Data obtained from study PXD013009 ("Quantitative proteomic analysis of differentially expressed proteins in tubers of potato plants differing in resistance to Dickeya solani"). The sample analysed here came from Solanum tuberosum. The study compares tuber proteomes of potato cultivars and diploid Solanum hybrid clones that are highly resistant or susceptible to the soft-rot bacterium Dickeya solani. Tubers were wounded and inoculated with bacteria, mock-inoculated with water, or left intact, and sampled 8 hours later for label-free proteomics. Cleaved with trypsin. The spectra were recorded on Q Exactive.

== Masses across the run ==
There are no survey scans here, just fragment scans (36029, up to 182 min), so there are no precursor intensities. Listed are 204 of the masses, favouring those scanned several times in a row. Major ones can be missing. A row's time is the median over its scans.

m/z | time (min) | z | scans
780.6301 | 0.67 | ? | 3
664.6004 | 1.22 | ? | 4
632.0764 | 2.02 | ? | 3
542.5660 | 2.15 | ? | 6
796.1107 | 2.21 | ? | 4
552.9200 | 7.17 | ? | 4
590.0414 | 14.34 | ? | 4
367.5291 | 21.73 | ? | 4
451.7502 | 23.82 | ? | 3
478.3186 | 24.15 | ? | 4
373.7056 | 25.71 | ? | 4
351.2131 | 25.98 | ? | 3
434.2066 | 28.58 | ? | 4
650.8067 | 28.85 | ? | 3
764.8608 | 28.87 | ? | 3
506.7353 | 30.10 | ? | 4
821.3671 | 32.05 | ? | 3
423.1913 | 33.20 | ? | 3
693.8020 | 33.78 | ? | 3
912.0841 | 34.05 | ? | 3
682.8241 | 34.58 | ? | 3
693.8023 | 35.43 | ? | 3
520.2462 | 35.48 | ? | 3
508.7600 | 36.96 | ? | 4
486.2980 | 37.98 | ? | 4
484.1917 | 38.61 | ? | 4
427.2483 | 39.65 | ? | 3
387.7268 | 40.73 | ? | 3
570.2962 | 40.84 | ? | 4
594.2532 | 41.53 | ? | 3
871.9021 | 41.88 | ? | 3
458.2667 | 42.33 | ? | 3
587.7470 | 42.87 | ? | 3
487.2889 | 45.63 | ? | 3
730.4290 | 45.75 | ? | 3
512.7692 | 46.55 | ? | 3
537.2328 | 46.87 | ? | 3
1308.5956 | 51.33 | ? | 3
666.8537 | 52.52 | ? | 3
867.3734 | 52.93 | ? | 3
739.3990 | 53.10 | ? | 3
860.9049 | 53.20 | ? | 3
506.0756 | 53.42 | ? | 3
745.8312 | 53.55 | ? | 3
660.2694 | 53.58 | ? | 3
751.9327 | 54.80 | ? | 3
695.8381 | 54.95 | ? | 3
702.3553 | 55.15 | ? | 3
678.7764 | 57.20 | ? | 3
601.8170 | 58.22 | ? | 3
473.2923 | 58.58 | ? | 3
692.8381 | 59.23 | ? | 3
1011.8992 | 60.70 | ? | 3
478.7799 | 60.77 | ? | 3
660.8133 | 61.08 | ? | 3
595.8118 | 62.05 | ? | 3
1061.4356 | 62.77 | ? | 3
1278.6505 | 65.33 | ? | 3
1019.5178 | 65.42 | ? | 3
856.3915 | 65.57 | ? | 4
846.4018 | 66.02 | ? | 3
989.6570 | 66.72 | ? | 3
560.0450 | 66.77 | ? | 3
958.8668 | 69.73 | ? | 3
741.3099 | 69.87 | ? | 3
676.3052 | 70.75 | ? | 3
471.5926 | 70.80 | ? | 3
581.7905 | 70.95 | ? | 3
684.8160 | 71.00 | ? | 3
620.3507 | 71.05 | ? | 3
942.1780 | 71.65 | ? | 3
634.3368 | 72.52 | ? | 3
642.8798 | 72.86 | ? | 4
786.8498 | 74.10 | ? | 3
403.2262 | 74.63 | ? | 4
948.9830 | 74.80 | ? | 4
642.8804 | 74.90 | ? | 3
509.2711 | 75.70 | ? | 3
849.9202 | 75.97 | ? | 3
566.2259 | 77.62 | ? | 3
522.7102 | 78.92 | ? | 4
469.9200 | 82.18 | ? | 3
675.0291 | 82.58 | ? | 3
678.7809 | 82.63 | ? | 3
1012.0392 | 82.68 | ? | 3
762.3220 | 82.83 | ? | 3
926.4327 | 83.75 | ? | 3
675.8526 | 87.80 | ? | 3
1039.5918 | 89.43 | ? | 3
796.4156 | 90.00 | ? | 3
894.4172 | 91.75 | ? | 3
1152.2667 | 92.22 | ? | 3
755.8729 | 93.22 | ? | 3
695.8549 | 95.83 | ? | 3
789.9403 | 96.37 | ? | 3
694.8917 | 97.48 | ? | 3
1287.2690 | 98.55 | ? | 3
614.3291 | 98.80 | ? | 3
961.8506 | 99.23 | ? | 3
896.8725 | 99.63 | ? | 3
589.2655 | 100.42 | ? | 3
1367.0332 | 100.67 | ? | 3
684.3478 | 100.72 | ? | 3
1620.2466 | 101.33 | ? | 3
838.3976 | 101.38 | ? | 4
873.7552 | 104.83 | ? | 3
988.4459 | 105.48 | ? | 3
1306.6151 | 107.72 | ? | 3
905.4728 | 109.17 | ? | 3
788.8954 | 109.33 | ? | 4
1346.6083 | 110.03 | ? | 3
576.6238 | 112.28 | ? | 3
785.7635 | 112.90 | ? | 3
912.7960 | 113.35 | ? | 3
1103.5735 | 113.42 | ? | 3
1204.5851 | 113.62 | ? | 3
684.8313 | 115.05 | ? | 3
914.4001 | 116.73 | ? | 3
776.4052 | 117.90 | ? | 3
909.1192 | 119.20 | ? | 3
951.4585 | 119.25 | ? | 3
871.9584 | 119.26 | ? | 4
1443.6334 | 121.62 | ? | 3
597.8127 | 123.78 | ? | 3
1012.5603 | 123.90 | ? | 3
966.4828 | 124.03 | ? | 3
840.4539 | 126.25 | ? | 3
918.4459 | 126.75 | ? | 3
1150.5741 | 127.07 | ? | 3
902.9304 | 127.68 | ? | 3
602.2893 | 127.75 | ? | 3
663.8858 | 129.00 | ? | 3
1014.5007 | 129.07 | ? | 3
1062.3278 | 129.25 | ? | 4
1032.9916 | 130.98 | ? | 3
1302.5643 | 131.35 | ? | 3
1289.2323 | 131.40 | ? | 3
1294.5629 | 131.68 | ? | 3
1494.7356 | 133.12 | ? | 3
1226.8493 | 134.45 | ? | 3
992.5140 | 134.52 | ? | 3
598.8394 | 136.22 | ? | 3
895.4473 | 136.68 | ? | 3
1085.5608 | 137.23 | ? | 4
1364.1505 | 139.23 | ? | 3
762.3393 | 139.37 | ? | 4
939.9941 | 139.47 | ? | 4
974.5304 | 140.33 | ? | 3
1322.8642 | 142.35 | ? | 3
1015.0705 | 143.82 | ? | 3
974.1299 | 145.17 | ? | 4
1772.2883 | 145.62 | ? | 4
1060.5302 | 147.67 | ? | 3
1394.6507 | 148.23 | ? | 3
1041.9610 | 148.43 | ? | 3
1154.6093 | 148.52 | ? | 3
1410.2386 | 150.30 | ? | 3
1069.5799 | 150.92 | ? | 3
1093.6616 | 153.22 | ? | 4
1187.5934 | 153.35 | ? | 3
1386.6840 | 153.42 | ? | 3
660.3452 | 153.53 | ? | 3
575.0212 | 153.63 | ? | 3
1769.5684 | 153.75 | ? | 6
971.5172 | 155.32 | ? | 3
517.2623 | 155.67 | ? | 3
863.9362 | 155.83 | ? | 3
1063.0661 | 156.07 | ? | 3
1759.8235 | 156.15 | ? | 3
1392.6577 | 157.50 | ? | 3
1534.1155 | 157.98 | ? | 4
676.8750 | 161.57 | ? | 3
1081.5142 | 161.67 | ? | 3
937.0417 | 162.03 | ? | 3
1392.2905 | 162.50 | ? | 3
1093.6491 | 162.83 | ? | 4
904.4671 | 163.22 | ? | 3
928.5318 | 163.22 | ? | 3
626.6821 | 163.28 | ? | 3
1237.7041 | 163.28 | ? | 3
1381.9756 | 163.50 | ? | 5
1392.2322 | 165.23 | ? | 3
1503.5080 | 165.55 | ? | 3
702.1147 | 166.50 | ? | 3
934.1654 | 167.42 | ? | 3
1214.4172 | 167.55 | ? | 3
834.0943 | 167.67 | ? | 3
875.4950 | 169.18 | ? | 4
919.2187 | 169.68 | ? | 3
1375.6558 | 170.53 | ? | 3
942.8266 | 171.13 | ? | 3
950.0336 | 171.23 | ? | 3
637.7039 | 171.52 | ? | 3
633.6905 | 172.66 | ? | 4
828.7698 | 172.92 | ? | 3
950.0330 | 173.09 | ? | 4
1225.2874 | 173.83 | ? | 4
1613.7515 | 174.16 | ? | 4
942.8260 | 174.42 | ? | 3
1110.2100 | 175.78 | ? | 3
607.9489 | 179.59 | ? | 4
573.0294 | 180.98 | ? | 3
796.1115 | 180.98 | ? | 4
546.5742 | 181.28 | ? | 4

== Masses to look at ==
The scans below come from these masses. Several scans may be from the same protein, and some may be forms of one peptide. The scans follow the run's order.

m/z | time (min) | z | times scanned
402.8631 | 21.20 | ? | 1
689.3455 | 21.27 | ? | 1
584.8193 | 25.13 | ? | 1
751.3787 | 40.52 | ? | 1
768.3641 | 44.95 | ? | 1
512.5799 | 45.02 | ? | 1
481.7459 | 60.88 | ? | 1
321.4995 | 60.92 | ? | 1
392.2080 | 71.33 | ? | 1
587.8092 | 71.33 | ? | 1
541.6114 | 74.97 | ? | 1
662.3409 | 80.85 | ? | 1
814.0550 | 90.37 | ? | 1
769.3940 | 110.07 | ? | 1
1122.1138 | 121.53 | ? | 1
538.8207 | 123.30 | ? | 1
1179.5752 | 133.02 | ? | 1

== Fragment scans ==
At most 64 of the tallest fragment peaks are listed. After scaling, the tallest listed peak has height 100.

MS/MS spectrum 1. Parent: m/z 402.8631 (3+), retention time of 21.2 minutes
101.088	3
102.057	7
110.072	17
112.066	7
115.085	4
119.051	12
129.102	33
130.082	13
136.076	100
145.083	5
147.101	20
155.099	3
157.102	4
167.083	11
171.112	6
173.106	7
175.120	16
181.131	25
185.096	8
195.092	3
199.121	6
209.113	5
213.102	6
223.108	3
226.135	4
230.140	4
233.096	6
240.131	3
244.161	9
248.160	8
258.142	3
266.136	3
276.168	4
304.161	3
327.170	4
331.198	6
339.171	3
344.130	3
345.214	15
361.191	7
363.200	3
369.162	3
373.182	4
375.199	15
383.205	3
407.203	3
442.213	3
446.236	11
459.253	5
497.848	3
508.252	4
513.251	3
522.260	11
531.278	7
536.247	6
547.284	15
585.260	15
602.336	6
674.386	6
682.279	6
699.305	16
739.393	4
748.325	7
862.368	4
Peptide call: YSREPDNPTK, 0.99
Protein: 50S ribosomal protein L22, chloroplastic (KY290_018486, A0ABQ7VGF5)
Peak assignments: imm. Y 136.076, y1-H2O 129.102, y3 345.214, y9 2+ 522.260, y2 248.160, b6 748.325, b4 536.247, b2-H2O 233.096, y4 459.253, y6-H2O 2+ 327.170, int. SRE 373.182, b7 862.368, a4 508.252, int. REP 383.205, y9-H2O 2+ 513.251, a2 223.108, b3 407.203

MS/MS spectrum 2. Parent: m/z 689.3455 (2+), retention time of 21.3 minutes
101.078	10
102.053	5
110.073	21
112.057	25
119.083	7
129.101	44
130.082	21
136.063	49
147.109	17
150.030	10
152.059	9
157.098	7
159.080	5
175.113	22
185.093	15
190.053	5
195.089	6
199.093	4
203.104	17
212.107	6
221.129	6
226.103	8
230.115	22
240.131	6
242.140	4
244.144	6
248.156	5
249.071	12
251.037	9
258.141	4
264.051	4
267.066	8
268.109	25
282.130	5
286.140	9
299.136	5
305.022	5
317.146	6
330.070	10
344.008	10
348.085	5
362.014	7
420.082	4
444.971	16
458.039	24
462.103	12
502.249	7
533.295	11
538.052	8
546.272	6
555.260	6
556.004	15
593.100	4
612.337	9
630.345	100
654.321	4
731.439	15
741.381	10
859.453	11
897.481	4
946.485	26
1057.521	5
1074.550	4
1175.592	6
Peptide call: TTTQSTQPPSTTK, 0.99
Protein: IST1 homolog (KY290_022236, A0ABQ7V4W6)
Peak assignments: y6 630.345, y1-H2O 129.101, y9 946.485, b2 203.104, b2-H2O 185.093, y8 859.453, y5 533.295, y7-NH3 741.381, b3-H2O 286.140, y6-H2O 612.337, int. TQS 317.146, y11 1175.592, int. TQS-H2O 299.136, y10-NH3 1057.521, y10 1074.550

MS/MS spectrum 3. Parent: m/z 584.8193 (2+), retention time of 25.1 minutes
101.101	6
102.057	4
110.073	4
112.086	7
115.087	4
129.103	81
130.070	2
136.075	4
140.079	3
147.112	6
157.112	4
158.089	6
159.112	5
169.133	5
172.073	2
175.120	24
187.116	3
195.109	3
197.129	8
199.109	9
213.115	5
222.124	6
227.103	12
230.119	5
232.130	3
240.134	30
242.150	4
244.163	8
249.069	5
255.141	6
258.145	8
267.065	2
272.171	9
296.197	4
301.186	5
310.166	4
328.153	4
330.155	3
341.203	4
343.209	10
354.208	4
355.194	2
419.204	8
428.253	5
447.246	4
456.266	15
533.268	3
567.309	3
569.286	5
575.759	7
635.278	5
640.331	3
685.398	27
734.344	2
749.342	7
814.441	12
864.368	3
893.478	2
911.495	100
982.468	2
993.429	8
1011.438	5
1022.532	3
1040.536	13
Peptide call: KEPETQLAPR, 0.99
Protein: 50S ribosomal protein L22, chloroplastic (KY290_018486, A0ABQ7VGF5)
Peak assignments: y8 911.495, b2-H2O 240.134, y6 685.398, y1 175.120, y9 1040.536, int. EP 227.103, y7 814.441, y3 343.209, y2 272.171, int. EP-CO 199.109, b2 258.145, imm. R-NH3 112.086, int. QL 242.150, y8-H2O 2+ 447.246, y9-H2O 1022.532, int. PETQLA 640.331, y8-H2O 893.478, b3 355.194

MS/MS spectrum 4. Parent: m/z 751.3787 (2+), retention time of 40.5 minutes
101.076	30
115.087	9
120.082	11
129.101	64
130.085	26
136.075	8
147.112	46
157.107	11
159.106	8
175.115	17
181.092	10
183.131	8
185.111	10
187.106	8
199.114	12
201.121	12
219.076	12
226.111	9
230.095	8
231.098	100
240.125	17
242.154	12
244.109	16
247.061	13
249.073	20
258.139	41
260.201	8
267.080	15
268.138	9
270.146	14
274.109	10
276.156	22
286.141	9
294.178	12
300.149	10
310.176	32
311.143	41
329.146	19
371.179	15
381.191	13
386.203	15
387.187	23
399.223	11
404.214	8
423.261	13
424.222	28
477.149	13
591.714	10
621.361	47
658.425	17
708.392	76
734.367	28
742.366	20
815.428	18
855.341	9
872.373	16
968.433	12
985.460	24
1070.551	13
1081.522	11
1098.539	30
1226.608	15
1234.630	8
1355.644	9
Peptide call: QDVERDELLQEK, 0.90
Protein: IST1 homolog (KY290_022236, A0ABQ7V4W6)
Peak assignments: y1-H2O 129.101, y1 147.112, b9 1098.539, y1-NH3 130.085, b8 985.460, y3-NH3 387.187, y2 276.156, precursor-H2O 2+ 742.366, b7 872.373, y3-H2O 386.203, b10 1226.608, a9 1070.551, b8-NH3 968.433, b9-NH3 1081.522, b7-NH3 855.341, b11 1355.644, y3 404.214

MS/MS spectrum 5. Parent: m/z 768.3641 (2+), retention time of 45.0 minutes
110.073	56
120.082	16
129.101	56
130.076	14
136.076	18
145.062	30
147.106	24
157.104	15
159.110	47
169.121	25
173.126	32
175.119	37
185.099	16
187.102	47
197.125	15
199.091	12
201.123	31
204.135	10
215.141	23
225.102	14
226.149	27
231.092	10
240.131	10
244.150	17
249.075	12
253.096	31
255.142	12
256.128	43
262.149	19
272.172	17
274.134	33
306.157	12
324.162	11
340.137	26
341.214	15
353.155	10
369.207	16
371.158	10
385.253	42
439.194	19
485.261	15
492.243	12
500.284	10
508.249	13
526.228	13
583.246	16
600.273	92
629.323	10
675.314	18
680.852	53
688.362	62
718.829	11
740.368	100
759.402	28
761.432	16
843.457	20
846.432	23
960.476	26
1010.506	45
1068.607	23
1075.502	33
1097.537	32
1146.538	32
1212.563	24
Peptide call: VSHDSPFHEDLPR, 0.99
Protein: PRISE-like Rossmann-fold domain-containing protein (KY290_026013, A0ABQ7UWC7)
Peak assignments: imm. H 110.073, y8 1010.506, y3 385.253, y1 175.119, y9 1097.537, y10 1212.563, b4 439.194, y11 2+ 675.314, y2 272.172, imm. F 120.082, b5 526.228, b3-H2O 306.157, y2-NH3 255.142, y12 2+ 718.829, b3 324.162, y5 629.323, y4 500.284

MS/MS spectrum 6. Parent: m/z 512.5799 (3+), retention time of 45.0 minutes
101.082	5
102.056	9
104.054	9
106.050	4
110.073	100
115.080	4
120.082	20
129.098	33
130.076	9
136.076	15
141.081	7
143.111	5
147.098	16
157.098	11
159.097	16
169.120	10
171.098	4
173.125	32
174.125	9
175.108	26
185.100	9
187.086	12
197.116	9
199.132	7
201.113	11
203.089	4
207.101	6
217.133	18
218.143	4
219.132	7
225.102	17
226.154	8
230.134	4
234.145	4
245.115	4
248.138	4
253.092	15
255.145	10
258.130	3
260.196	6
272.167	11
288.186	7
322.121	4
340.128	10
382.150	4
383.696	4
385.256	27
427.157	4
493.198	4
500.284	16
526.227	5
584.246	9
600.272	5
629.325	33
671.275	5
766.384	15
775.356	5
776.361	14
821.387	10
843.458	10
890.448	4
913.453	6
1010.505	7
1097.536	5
Same neutral mass as scan 5, in a different charge state and at about the same time. Shared peaks include that scan's b5, y3, y4, y5, y8 and y9.
Peptide call: VSHDSPFHEDLPR, 0.99
Protein: PRISE-like Rossmann-fold domain-containing protein (KY290_026013, A0ABQ7UWC7)
Peak assignments: imm. H 110.073, y5 629.325, y3 385.256, imm. F 120.082, y4 500.284, y6 766.384, int. SHD 340.128, y2-NH3 255.145, imm. E 102.056, y8 1010.505, y7 913.453, b5 526.227, y9 1097.536, int. SHDS 427.157, y6 2+ 383.696

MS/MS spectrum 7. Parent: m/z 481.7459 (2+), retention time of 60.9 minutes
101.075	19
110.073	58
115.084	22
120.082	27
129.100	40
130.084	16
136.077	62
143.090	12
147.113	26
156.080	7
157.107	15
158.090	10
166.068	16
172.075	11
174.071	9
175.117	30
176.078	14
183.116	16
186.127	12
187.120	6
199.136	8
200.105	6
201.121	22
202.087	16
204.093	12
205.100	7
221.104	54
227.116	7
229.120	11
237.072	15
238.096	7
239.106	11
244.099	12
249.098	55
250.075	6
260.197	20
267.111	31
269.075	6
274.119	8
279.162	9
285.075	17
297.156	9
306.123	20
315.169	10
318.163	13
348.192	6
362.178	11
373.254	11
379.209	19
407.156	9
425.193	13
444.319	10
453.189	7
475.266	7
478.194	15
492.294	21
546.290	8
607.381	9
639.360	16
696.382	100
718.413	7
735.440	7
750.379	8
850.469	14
Peptide call: EHGFLGFR, 0.99
Protein: PRISE-like Rossmann-fold domain-containing protein (KY290_026013, A0ABQ7UWC7)
Peak assignments: y6 696.382, imm. H 110.073, b2-H2O 249.098, b2 267.111, y1 175.117, imm. F 120.082, y4 492.294, b3-H2O 306.123, y3 379.209, y5 639.360, y1-H2O 157.107, y3-NH3 362.178, y1-NH3 158.090, y4-NH3 475.266, b4-H2O 453.189
Probable second peptide in the scan: LDQYAILK (2+), giving y1 147.113, b2 229.120, y2 260.197, y4 444.319, y5 607.381, y6 735.440, y7 850.469

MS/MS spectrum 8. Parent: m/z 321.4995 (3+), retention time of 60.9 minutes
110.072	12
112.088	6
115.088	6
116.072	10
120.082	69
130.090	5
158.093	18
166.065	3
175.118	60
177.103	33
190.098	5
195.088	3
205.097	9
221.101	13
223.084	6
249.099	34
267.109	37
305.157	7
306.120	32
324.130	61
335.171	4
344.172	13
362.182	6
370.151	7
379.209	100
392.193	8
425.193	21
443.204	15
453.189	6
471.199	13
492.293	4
The same neutral mass as scan 7, in a different charge state and at about the same time. Shared peaks include that scan's b2, y1, y3 and y4.
Peptide call: EHGFLGFR, 0.99
Protein: PRISE-like Rossmann-fold domain-containing protein (KY290_026013, A0ABQ7UWC7)
Peak assignments: y3 379.209, imm. F 120.082, b3 324.130, y1 175.118, b2 267.109, b2-H2O 249.099, int. GF-CO 177.103, b3-H2O 306.120, y1-NH3 158.093, a4 443.204, b4 471.199, imm. H 110.072, int. GF 205.097, y2-NH3 305.157, b4-H2O 453.189, y3-NH3 362.182, imm. R-NH3 112.088, y4 492.293, int. HG 195.088

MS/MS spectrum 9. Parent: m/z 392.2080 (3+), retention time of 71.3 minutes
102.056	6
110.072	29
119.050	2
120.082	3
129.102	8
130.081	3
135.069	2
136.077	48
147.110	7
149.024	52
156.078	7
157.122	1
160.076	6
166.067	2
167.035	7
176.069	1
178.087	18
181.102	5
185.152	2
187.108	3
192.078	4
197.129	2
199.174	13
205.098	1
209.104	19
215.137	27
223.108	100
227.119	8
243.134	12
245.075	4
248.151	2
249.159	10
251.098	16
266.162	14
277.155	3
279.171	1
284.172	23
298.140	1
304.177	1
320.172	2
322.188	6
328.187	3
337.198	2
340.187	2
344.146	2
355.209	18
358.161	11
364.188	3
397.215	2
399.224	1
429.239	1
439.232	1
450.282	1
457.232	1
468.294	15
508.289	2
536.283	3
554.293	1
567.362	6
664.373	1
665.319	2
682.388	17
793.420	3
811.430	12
Peptide call: SYLEDVLAHK, 0.99
Protein: a variant or close relative of 50S ribosomal protein L22, chloroplastic (KY290_018486, A0ABQ7VGF5)
Peak assignments: a2 223.108, imm. Y 136.077, imm. H 110.072, y2 284.172, int. AH 209.104, y3 355.209, y6 682.388, y4 468.294, y2-H2O 266.162, y7 811.430, int. LE 243.134, int. LED 358.161, int. YL-CO 249.159, y1-H2O 129.102, y1 147.110, imm. E 102.056, y5 567.362, int. LAH 322.188, int. ED 245.075, y7-H2O 793.420, int. YL 277.155, b3 364.188, int. DVL 328.187, int. EDV 344.146, y7-H2O 2+ 397.215, y3-H2O 337.198, y4-H2O 450.282, y6-H2O 664.373, int. DVLA 399.224, int. LEDV 457.232

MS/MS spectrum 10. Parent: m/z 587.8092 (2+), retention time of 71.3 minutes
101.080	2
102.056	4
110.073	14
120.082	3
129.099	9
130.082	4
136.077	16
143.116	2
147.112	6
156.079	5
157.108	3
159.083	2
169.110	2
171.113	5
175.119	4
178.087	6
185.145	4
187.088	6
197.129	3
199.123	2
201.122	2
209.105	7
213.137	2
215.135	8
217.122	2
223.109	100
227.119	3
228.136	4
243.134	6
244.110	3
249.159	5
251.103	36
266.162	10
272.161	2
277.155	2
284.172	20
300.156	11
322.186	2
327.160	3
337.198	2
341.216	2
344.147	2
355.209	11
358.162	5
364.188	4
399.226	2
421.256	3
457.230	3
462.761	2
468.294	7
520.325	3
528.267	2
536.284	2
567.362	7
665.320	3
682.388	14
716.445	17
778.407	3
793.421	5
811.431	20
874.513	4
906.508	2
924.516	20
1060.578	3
Same neutral mass as scan 9, at another charge and at about the same time. Shared peaks include scan 9's b3, y1, y2, y3, y4, y5, y6 and y7.
Peptide call: SYLEDVLAHK, 0.99
Protein: a variant or close relative of 50S ribosomal protein L22, chloroplastic (KY290_018486, A0ABQ7VGF5)
Peak assignments: a2 223.109, b2 251.103, y7 811.431, y2 284.172, y8 924.516, imm. Y 136.077, imm. H 110.073, y6 682.388, y3 355.209, y2-H2O 266.162, int. AH 209.105, y4 468.294, y5 567.362, int. LE 243.134, y1 147.112, int. LED 358.162, y7-H2O 793.421, int. YL-CO 249.159, imm. E 102.056, b3 364.188, int. VLAH 421.256, int. LEDV 457.230, int. LAH 322.186, int. EDV 344.147, y8-H2O 906.508, int. DVLA 399.226, y8 2+ 462.761, y3-H2O 337.198, int. YL 277.155

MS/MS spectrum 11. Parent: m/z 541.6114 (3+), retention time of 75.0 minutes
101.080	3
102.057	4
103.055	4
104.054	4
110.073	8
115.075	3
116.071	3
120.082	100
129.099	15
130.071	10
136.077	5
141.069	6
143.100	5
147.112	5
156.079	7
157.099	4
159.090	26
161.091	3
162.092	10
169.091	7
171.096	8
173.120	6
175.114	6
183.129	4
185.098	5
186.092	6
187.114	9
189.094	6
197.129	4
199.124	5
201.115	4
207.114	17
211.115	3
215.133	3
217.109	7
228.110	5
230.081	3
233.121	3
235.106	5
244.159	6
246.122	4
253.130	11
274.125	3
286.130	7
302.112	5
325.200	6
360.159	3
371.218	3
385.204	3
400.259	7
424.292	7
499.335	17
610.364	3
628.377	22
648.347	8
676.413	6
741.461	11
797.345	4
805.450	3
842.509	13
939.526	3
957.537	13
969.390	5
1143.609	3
Peptide call: FSTGSWDTLEVRPK, 0.99
Protein: Insulin degrading enzyme (KY290_023723, A0ABQ7V817)
Peak assignments: imm. F 120.082, imm. W 159.090, y5 628.377, a2 207.114, y4 499.335, y7 842.509, y8 957.537, y6 741.461, y1 147.112, int. WD 302.112, b2 235.106, y9 1143.609, y8-H2O 939.526, y5-H2O 610.364

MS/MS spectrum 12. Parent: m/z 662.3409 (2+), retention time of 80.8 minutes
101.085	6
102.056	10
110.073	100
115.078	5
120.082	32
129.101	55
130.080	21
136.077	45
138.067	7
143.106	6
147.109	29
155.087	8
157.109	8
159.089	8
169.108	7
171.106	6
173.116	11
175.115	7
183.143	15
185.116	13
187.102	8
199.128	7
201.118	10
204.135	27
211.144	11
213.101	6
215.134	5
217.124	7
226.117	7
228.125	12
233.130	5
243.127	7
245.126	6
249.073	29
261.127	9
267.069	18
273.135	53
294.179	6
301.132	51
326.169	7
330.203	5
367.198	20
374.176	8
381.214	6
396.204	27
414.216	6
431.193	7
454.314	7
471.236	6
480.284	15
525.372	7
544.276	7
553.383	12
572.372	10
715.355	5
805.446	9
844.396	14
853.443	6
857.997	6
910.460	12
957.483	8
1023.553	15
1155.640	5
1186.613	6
Peptide call: HYLGPFELYGK, 0.99
Protein: PRISE-like Rossmann-fold domain-containing protein (KY290_026013, A0ABQ7UWC7)
Peak assignments: imm. H 110.073, y1-H2O 129.101, a2 273.135, b2 301.132, imm. Y 136.077, imm. F 120.082, y2 204.135, b3-H2O 396.204, y3 367.198, y4 480.284, y9 1023.553, b7 844.396, y8 910.460, imm. E 102.056, b8 957.483, int. GPFE 431.193, b3 414.216, y7 853.443, b4 471.236, y10 1186.613, b6 715.355

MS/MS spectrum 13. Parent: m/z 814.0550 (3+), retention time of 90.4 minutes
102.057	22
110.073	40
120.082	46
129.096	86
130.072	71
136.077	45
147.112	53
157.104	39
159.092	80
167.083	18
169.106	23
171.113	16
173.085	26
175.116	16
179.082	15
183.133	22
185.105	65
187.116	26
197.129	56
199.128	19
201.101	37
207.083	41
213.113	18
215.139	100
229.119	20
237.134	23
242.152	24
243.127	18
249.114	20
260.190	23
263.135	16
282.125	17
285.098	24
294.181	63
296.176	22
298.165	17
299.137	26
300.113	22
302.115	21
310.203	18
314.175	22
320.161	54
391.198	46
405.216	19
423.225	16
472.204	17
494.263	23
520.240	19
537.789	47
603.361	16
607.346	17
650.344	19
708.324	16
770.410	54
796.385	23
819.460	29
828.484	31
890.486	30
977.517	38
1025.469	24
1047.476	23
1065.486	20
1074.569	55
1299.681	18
Peptide call: EIAEEHQLDWDPSASETELLK, 0.90
Protein: IST1 homolog (KY290_022236, A0ABQ7V4W6)
Peak assignments: a2 215.139, imm. W 159.092, y10 1074.569, y1 147.112, y10 2+ 537.789, imm. H 110.073, y9 977.517, y8 890.486, b9-H2O 1047.476, a1 102.057, b3 314.175, b9 1065.486, int. PSASE 472.204

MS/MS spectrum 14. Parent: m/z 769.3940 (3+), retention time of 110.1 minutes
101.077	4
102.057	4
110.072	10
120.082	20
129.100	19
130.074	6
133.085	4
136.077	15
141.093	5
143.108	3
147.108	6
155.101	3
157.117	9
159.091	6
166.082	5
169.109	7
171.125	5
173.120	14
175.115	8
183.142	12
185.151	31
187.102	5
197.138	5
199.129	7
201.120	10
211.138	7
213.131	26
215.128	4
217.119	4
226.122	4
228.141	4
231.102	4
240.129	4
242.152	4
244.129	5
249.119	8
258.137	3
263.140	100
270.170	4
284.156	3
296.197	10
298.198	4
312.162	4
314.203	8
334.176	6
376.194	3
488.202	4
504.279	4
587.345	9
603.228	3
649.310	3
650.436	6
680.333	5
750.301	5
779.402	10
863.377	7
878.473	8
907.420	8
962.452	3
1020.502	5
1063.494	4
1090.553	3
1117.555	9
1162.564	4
Peptide call: DTGVHGLVVPDVPLEETEMLR, 0.90
Protein: Indole-3-glycerol phosphate lyase IGL1 (LOC102592296, M1CS66)
Peak assignments: b8 779.402, imm. H 110.072, y9 1117.555, b9 878.473, y7 907.420, b7 680.333, y8 1020.502, b11 1090.553

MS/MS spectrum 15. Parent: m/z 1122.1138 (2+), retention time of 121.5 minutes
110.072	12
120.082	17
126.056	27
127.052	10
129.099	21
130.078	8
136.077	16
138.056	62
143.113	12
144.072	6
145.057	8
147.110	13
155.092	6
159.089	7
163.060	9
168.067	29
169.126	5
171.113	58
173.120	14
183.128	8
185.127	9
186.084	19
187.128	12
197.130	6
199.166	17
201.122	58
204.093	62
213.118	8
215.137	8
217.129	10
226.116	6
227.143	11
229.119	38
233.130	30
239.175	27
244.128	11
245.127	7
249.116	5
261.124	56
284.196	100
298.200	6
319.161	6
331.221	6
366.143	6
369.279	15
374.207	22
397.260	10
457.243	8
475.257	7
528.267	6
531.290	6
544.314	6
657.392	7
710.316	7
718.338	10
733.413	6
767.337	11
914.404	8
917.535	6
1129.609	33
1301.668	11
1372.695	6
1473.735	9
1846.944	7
Peptide call: VALIPYITAGDPDLATTAEALK, 0.99
Protein: Indole-3-glycerol phosphate lyase IGL1 (LOC102592296, M1CS66)
Peak assignments: b3 284.196, b2 171.113, y11 1129.609, int. IPY 374.207, imm. Y 136.077, y1 147.110, y13 1301.668, y15 1473.735, int. PYIT 475.257, y18 1846.944, b6 657.392, y7 733.413, y14 1372.695, y9 917.535

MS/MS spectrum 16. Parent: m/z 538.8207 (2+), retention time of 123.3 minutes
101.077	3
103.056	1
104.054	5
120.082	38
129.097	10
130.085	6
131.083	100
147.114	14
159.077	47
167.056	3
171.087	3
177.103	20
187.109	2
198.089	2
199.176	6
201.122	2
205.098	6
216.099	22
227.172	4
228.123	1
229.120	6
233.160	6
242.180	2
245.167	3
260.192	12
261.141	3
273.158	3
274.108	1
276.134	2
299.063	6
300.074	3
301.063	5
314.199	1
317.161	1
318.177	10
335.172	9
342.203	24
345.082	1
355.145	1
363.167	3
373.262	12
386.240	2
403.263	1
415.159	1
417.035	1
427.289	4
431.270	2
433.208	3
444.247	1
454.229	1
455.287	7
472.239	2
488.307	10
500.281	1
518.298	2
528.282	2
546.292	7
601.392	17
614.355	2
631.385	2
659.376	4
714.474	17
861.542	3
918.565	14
Peptide call: SAGFILDLLK, 0.99
Protein: 50S ribosomal protein L22, chloroplastic (KY290_018486, A0ABQ7VGF5)
Peak assignments: a2 131.083, b2 159.077, imm. F 120.082, int. ILD 342.203, b3 216.099, int. GF-CO 177.103, y5 601.392, y6 714.474, y8 918.565, y1 147.114, y2 260.192, y4 488.307, a4 335.172, int. ILDL 455.287, int. GF 205.098, y1-NH3 130.085, int. LD 229.120, b4 363.167, y7 861.542, int. LD-CO 201.122, y7 2+ 431.270, b3-H2O 198.089, int. AGF 276.134

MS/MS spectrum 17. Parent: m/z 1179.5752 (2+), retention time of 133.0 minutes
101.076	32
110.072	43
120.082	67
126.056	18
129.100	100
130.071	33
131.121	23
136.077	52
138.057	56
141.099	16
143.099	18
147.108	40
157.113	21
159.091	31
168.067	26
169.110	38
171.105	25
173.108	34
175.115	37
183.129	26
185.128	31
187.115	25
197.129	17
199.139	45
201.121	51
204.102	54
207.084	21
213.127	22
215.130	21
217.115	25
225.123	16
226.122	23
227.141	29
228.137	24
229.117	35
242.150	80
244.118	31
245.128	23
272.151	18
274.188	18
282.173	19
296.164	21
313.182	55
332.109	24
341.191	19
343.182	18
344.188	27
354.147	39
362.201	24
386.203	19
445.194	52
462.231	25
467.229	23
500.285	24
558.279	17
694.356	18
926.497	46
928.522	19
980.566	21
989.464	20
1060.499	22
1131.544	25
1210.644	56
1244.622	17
Peptide call: VETDVDLQDVLAAAQAAADSAER, 0.90
Protein: IST1 homolog (KY290_022236, A0ABQ7V4W6)
Peak assignments: b4 445.194, a2 201.121, b2 229.117, y4 462.231, y12 1131.544, y11 1060.499, y10 989.464, y13 1244.622

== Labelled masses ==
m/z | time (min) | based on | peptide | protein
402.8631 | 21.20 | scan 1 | YSREPDNPTK | 50S ribosomal protein L22, chloroplastic (A0ABQ7VGF5)
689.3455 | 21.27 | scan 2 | TTTQSTQPPSTTK | IST1 homolog (A0ABQ7V4W6)
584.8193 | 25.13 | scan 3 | KEPETQLAPR | 50S ribosomal protein L22, chloroplastic (A0ABQ7VGF5)
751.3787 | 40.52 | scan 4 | QDVERDELLQEK | IST1 homolog (A0ABQ7V4W6)
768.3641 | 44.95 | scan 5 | VSHDSPFHEDLPR | PRISE-like Rossmann-fold domain-containing protein (A0ABQ7UWC7)
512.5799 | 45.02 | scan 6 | VSHDSPFHEDLPR | PRISE-like Rossmann-fold domain-containing protein (A0ABQ7UWC7)
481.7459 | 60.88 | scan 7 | EHGFLGFR | PRISE-like Rossmann-fold domain-containing protein (A0ABQ7UWC7)
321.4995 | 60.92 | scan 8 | EHGFLGFR | PRISE-like Rossmann-fold domain-containing protein (A0ABQ7UWC7)
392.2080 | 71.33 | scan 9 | SYLEDVLAHK | a variant or close relative of 50S ribosomal protein L22, chloroplastic (A0ABQ7VGF5)
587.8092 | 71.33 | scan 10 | SYLEDVLAHK | a variant or close relative of 50S ribosomal protein L22, chloroplastic (A0ABQ7VGF5)
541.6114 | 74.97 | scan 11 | FSTGSWDTLEVRPK | Insulin degrading enzyme (A0ABQ7V817)
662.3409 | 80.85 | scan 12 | HYLGPFELYGK | PRISE-like Rossmann-fold domain-containing protein (A0ABQ7UWC7)
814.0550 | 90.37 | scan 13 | EIAEEHQLDWDPSASETELLK | IST1 homolog (A0ABQ7V4W6)
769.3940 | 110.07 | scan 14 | DTGVHGLVVPDVPLEETEMLR | Indole-3-glycerol phosphate lyase IGL1 (M1CS66)
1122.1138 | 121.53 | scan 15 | VALIPYITAGDPDLATTAEALK | Indole-3-glycerol phosphate lyase IGL1 (M1CS66)
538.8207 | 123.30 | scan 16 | SAGFILDLLK | 50S ribosomal protein L22, chloroplastic (A0ABQ7VGF5)
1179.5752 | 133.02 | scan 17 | VETDVDLQDVLAAAQAAADSAER | IST1 homolog (A0ABQ7V4W6)

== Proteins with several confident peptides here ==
- Scans 1, 3, 9, 10 and 16: 4 peptides of 50S ribosomal protein L22, chloroplastic (KY290_018486, A0ABQ7VGF5) or of its close relatives.
- Scans 2, 4, 13 and 17: 4 peptides of IST1 homolog (KY290_022236, A0ABQ7V4W6). These scans cover residues 171-191, 291-302, 342-354 and 357-379 of its 528 residues.
- Scans 5, 6, 7, 8 and 12: 3 peptides of PRISE-like Rossmann-fold domain-containing protein (KY290_026013, A0ABQ7UWC7). These scans cover residues 148-171 and 361-368 of its 388 residues.
- Scans 14 and 15: 2 peptides of Indole-3-glycerol phosphate lyase IGL1 (LOC102592296, M1CS66). These scans cover residues 25-46 and 127-147 of its 273 residues.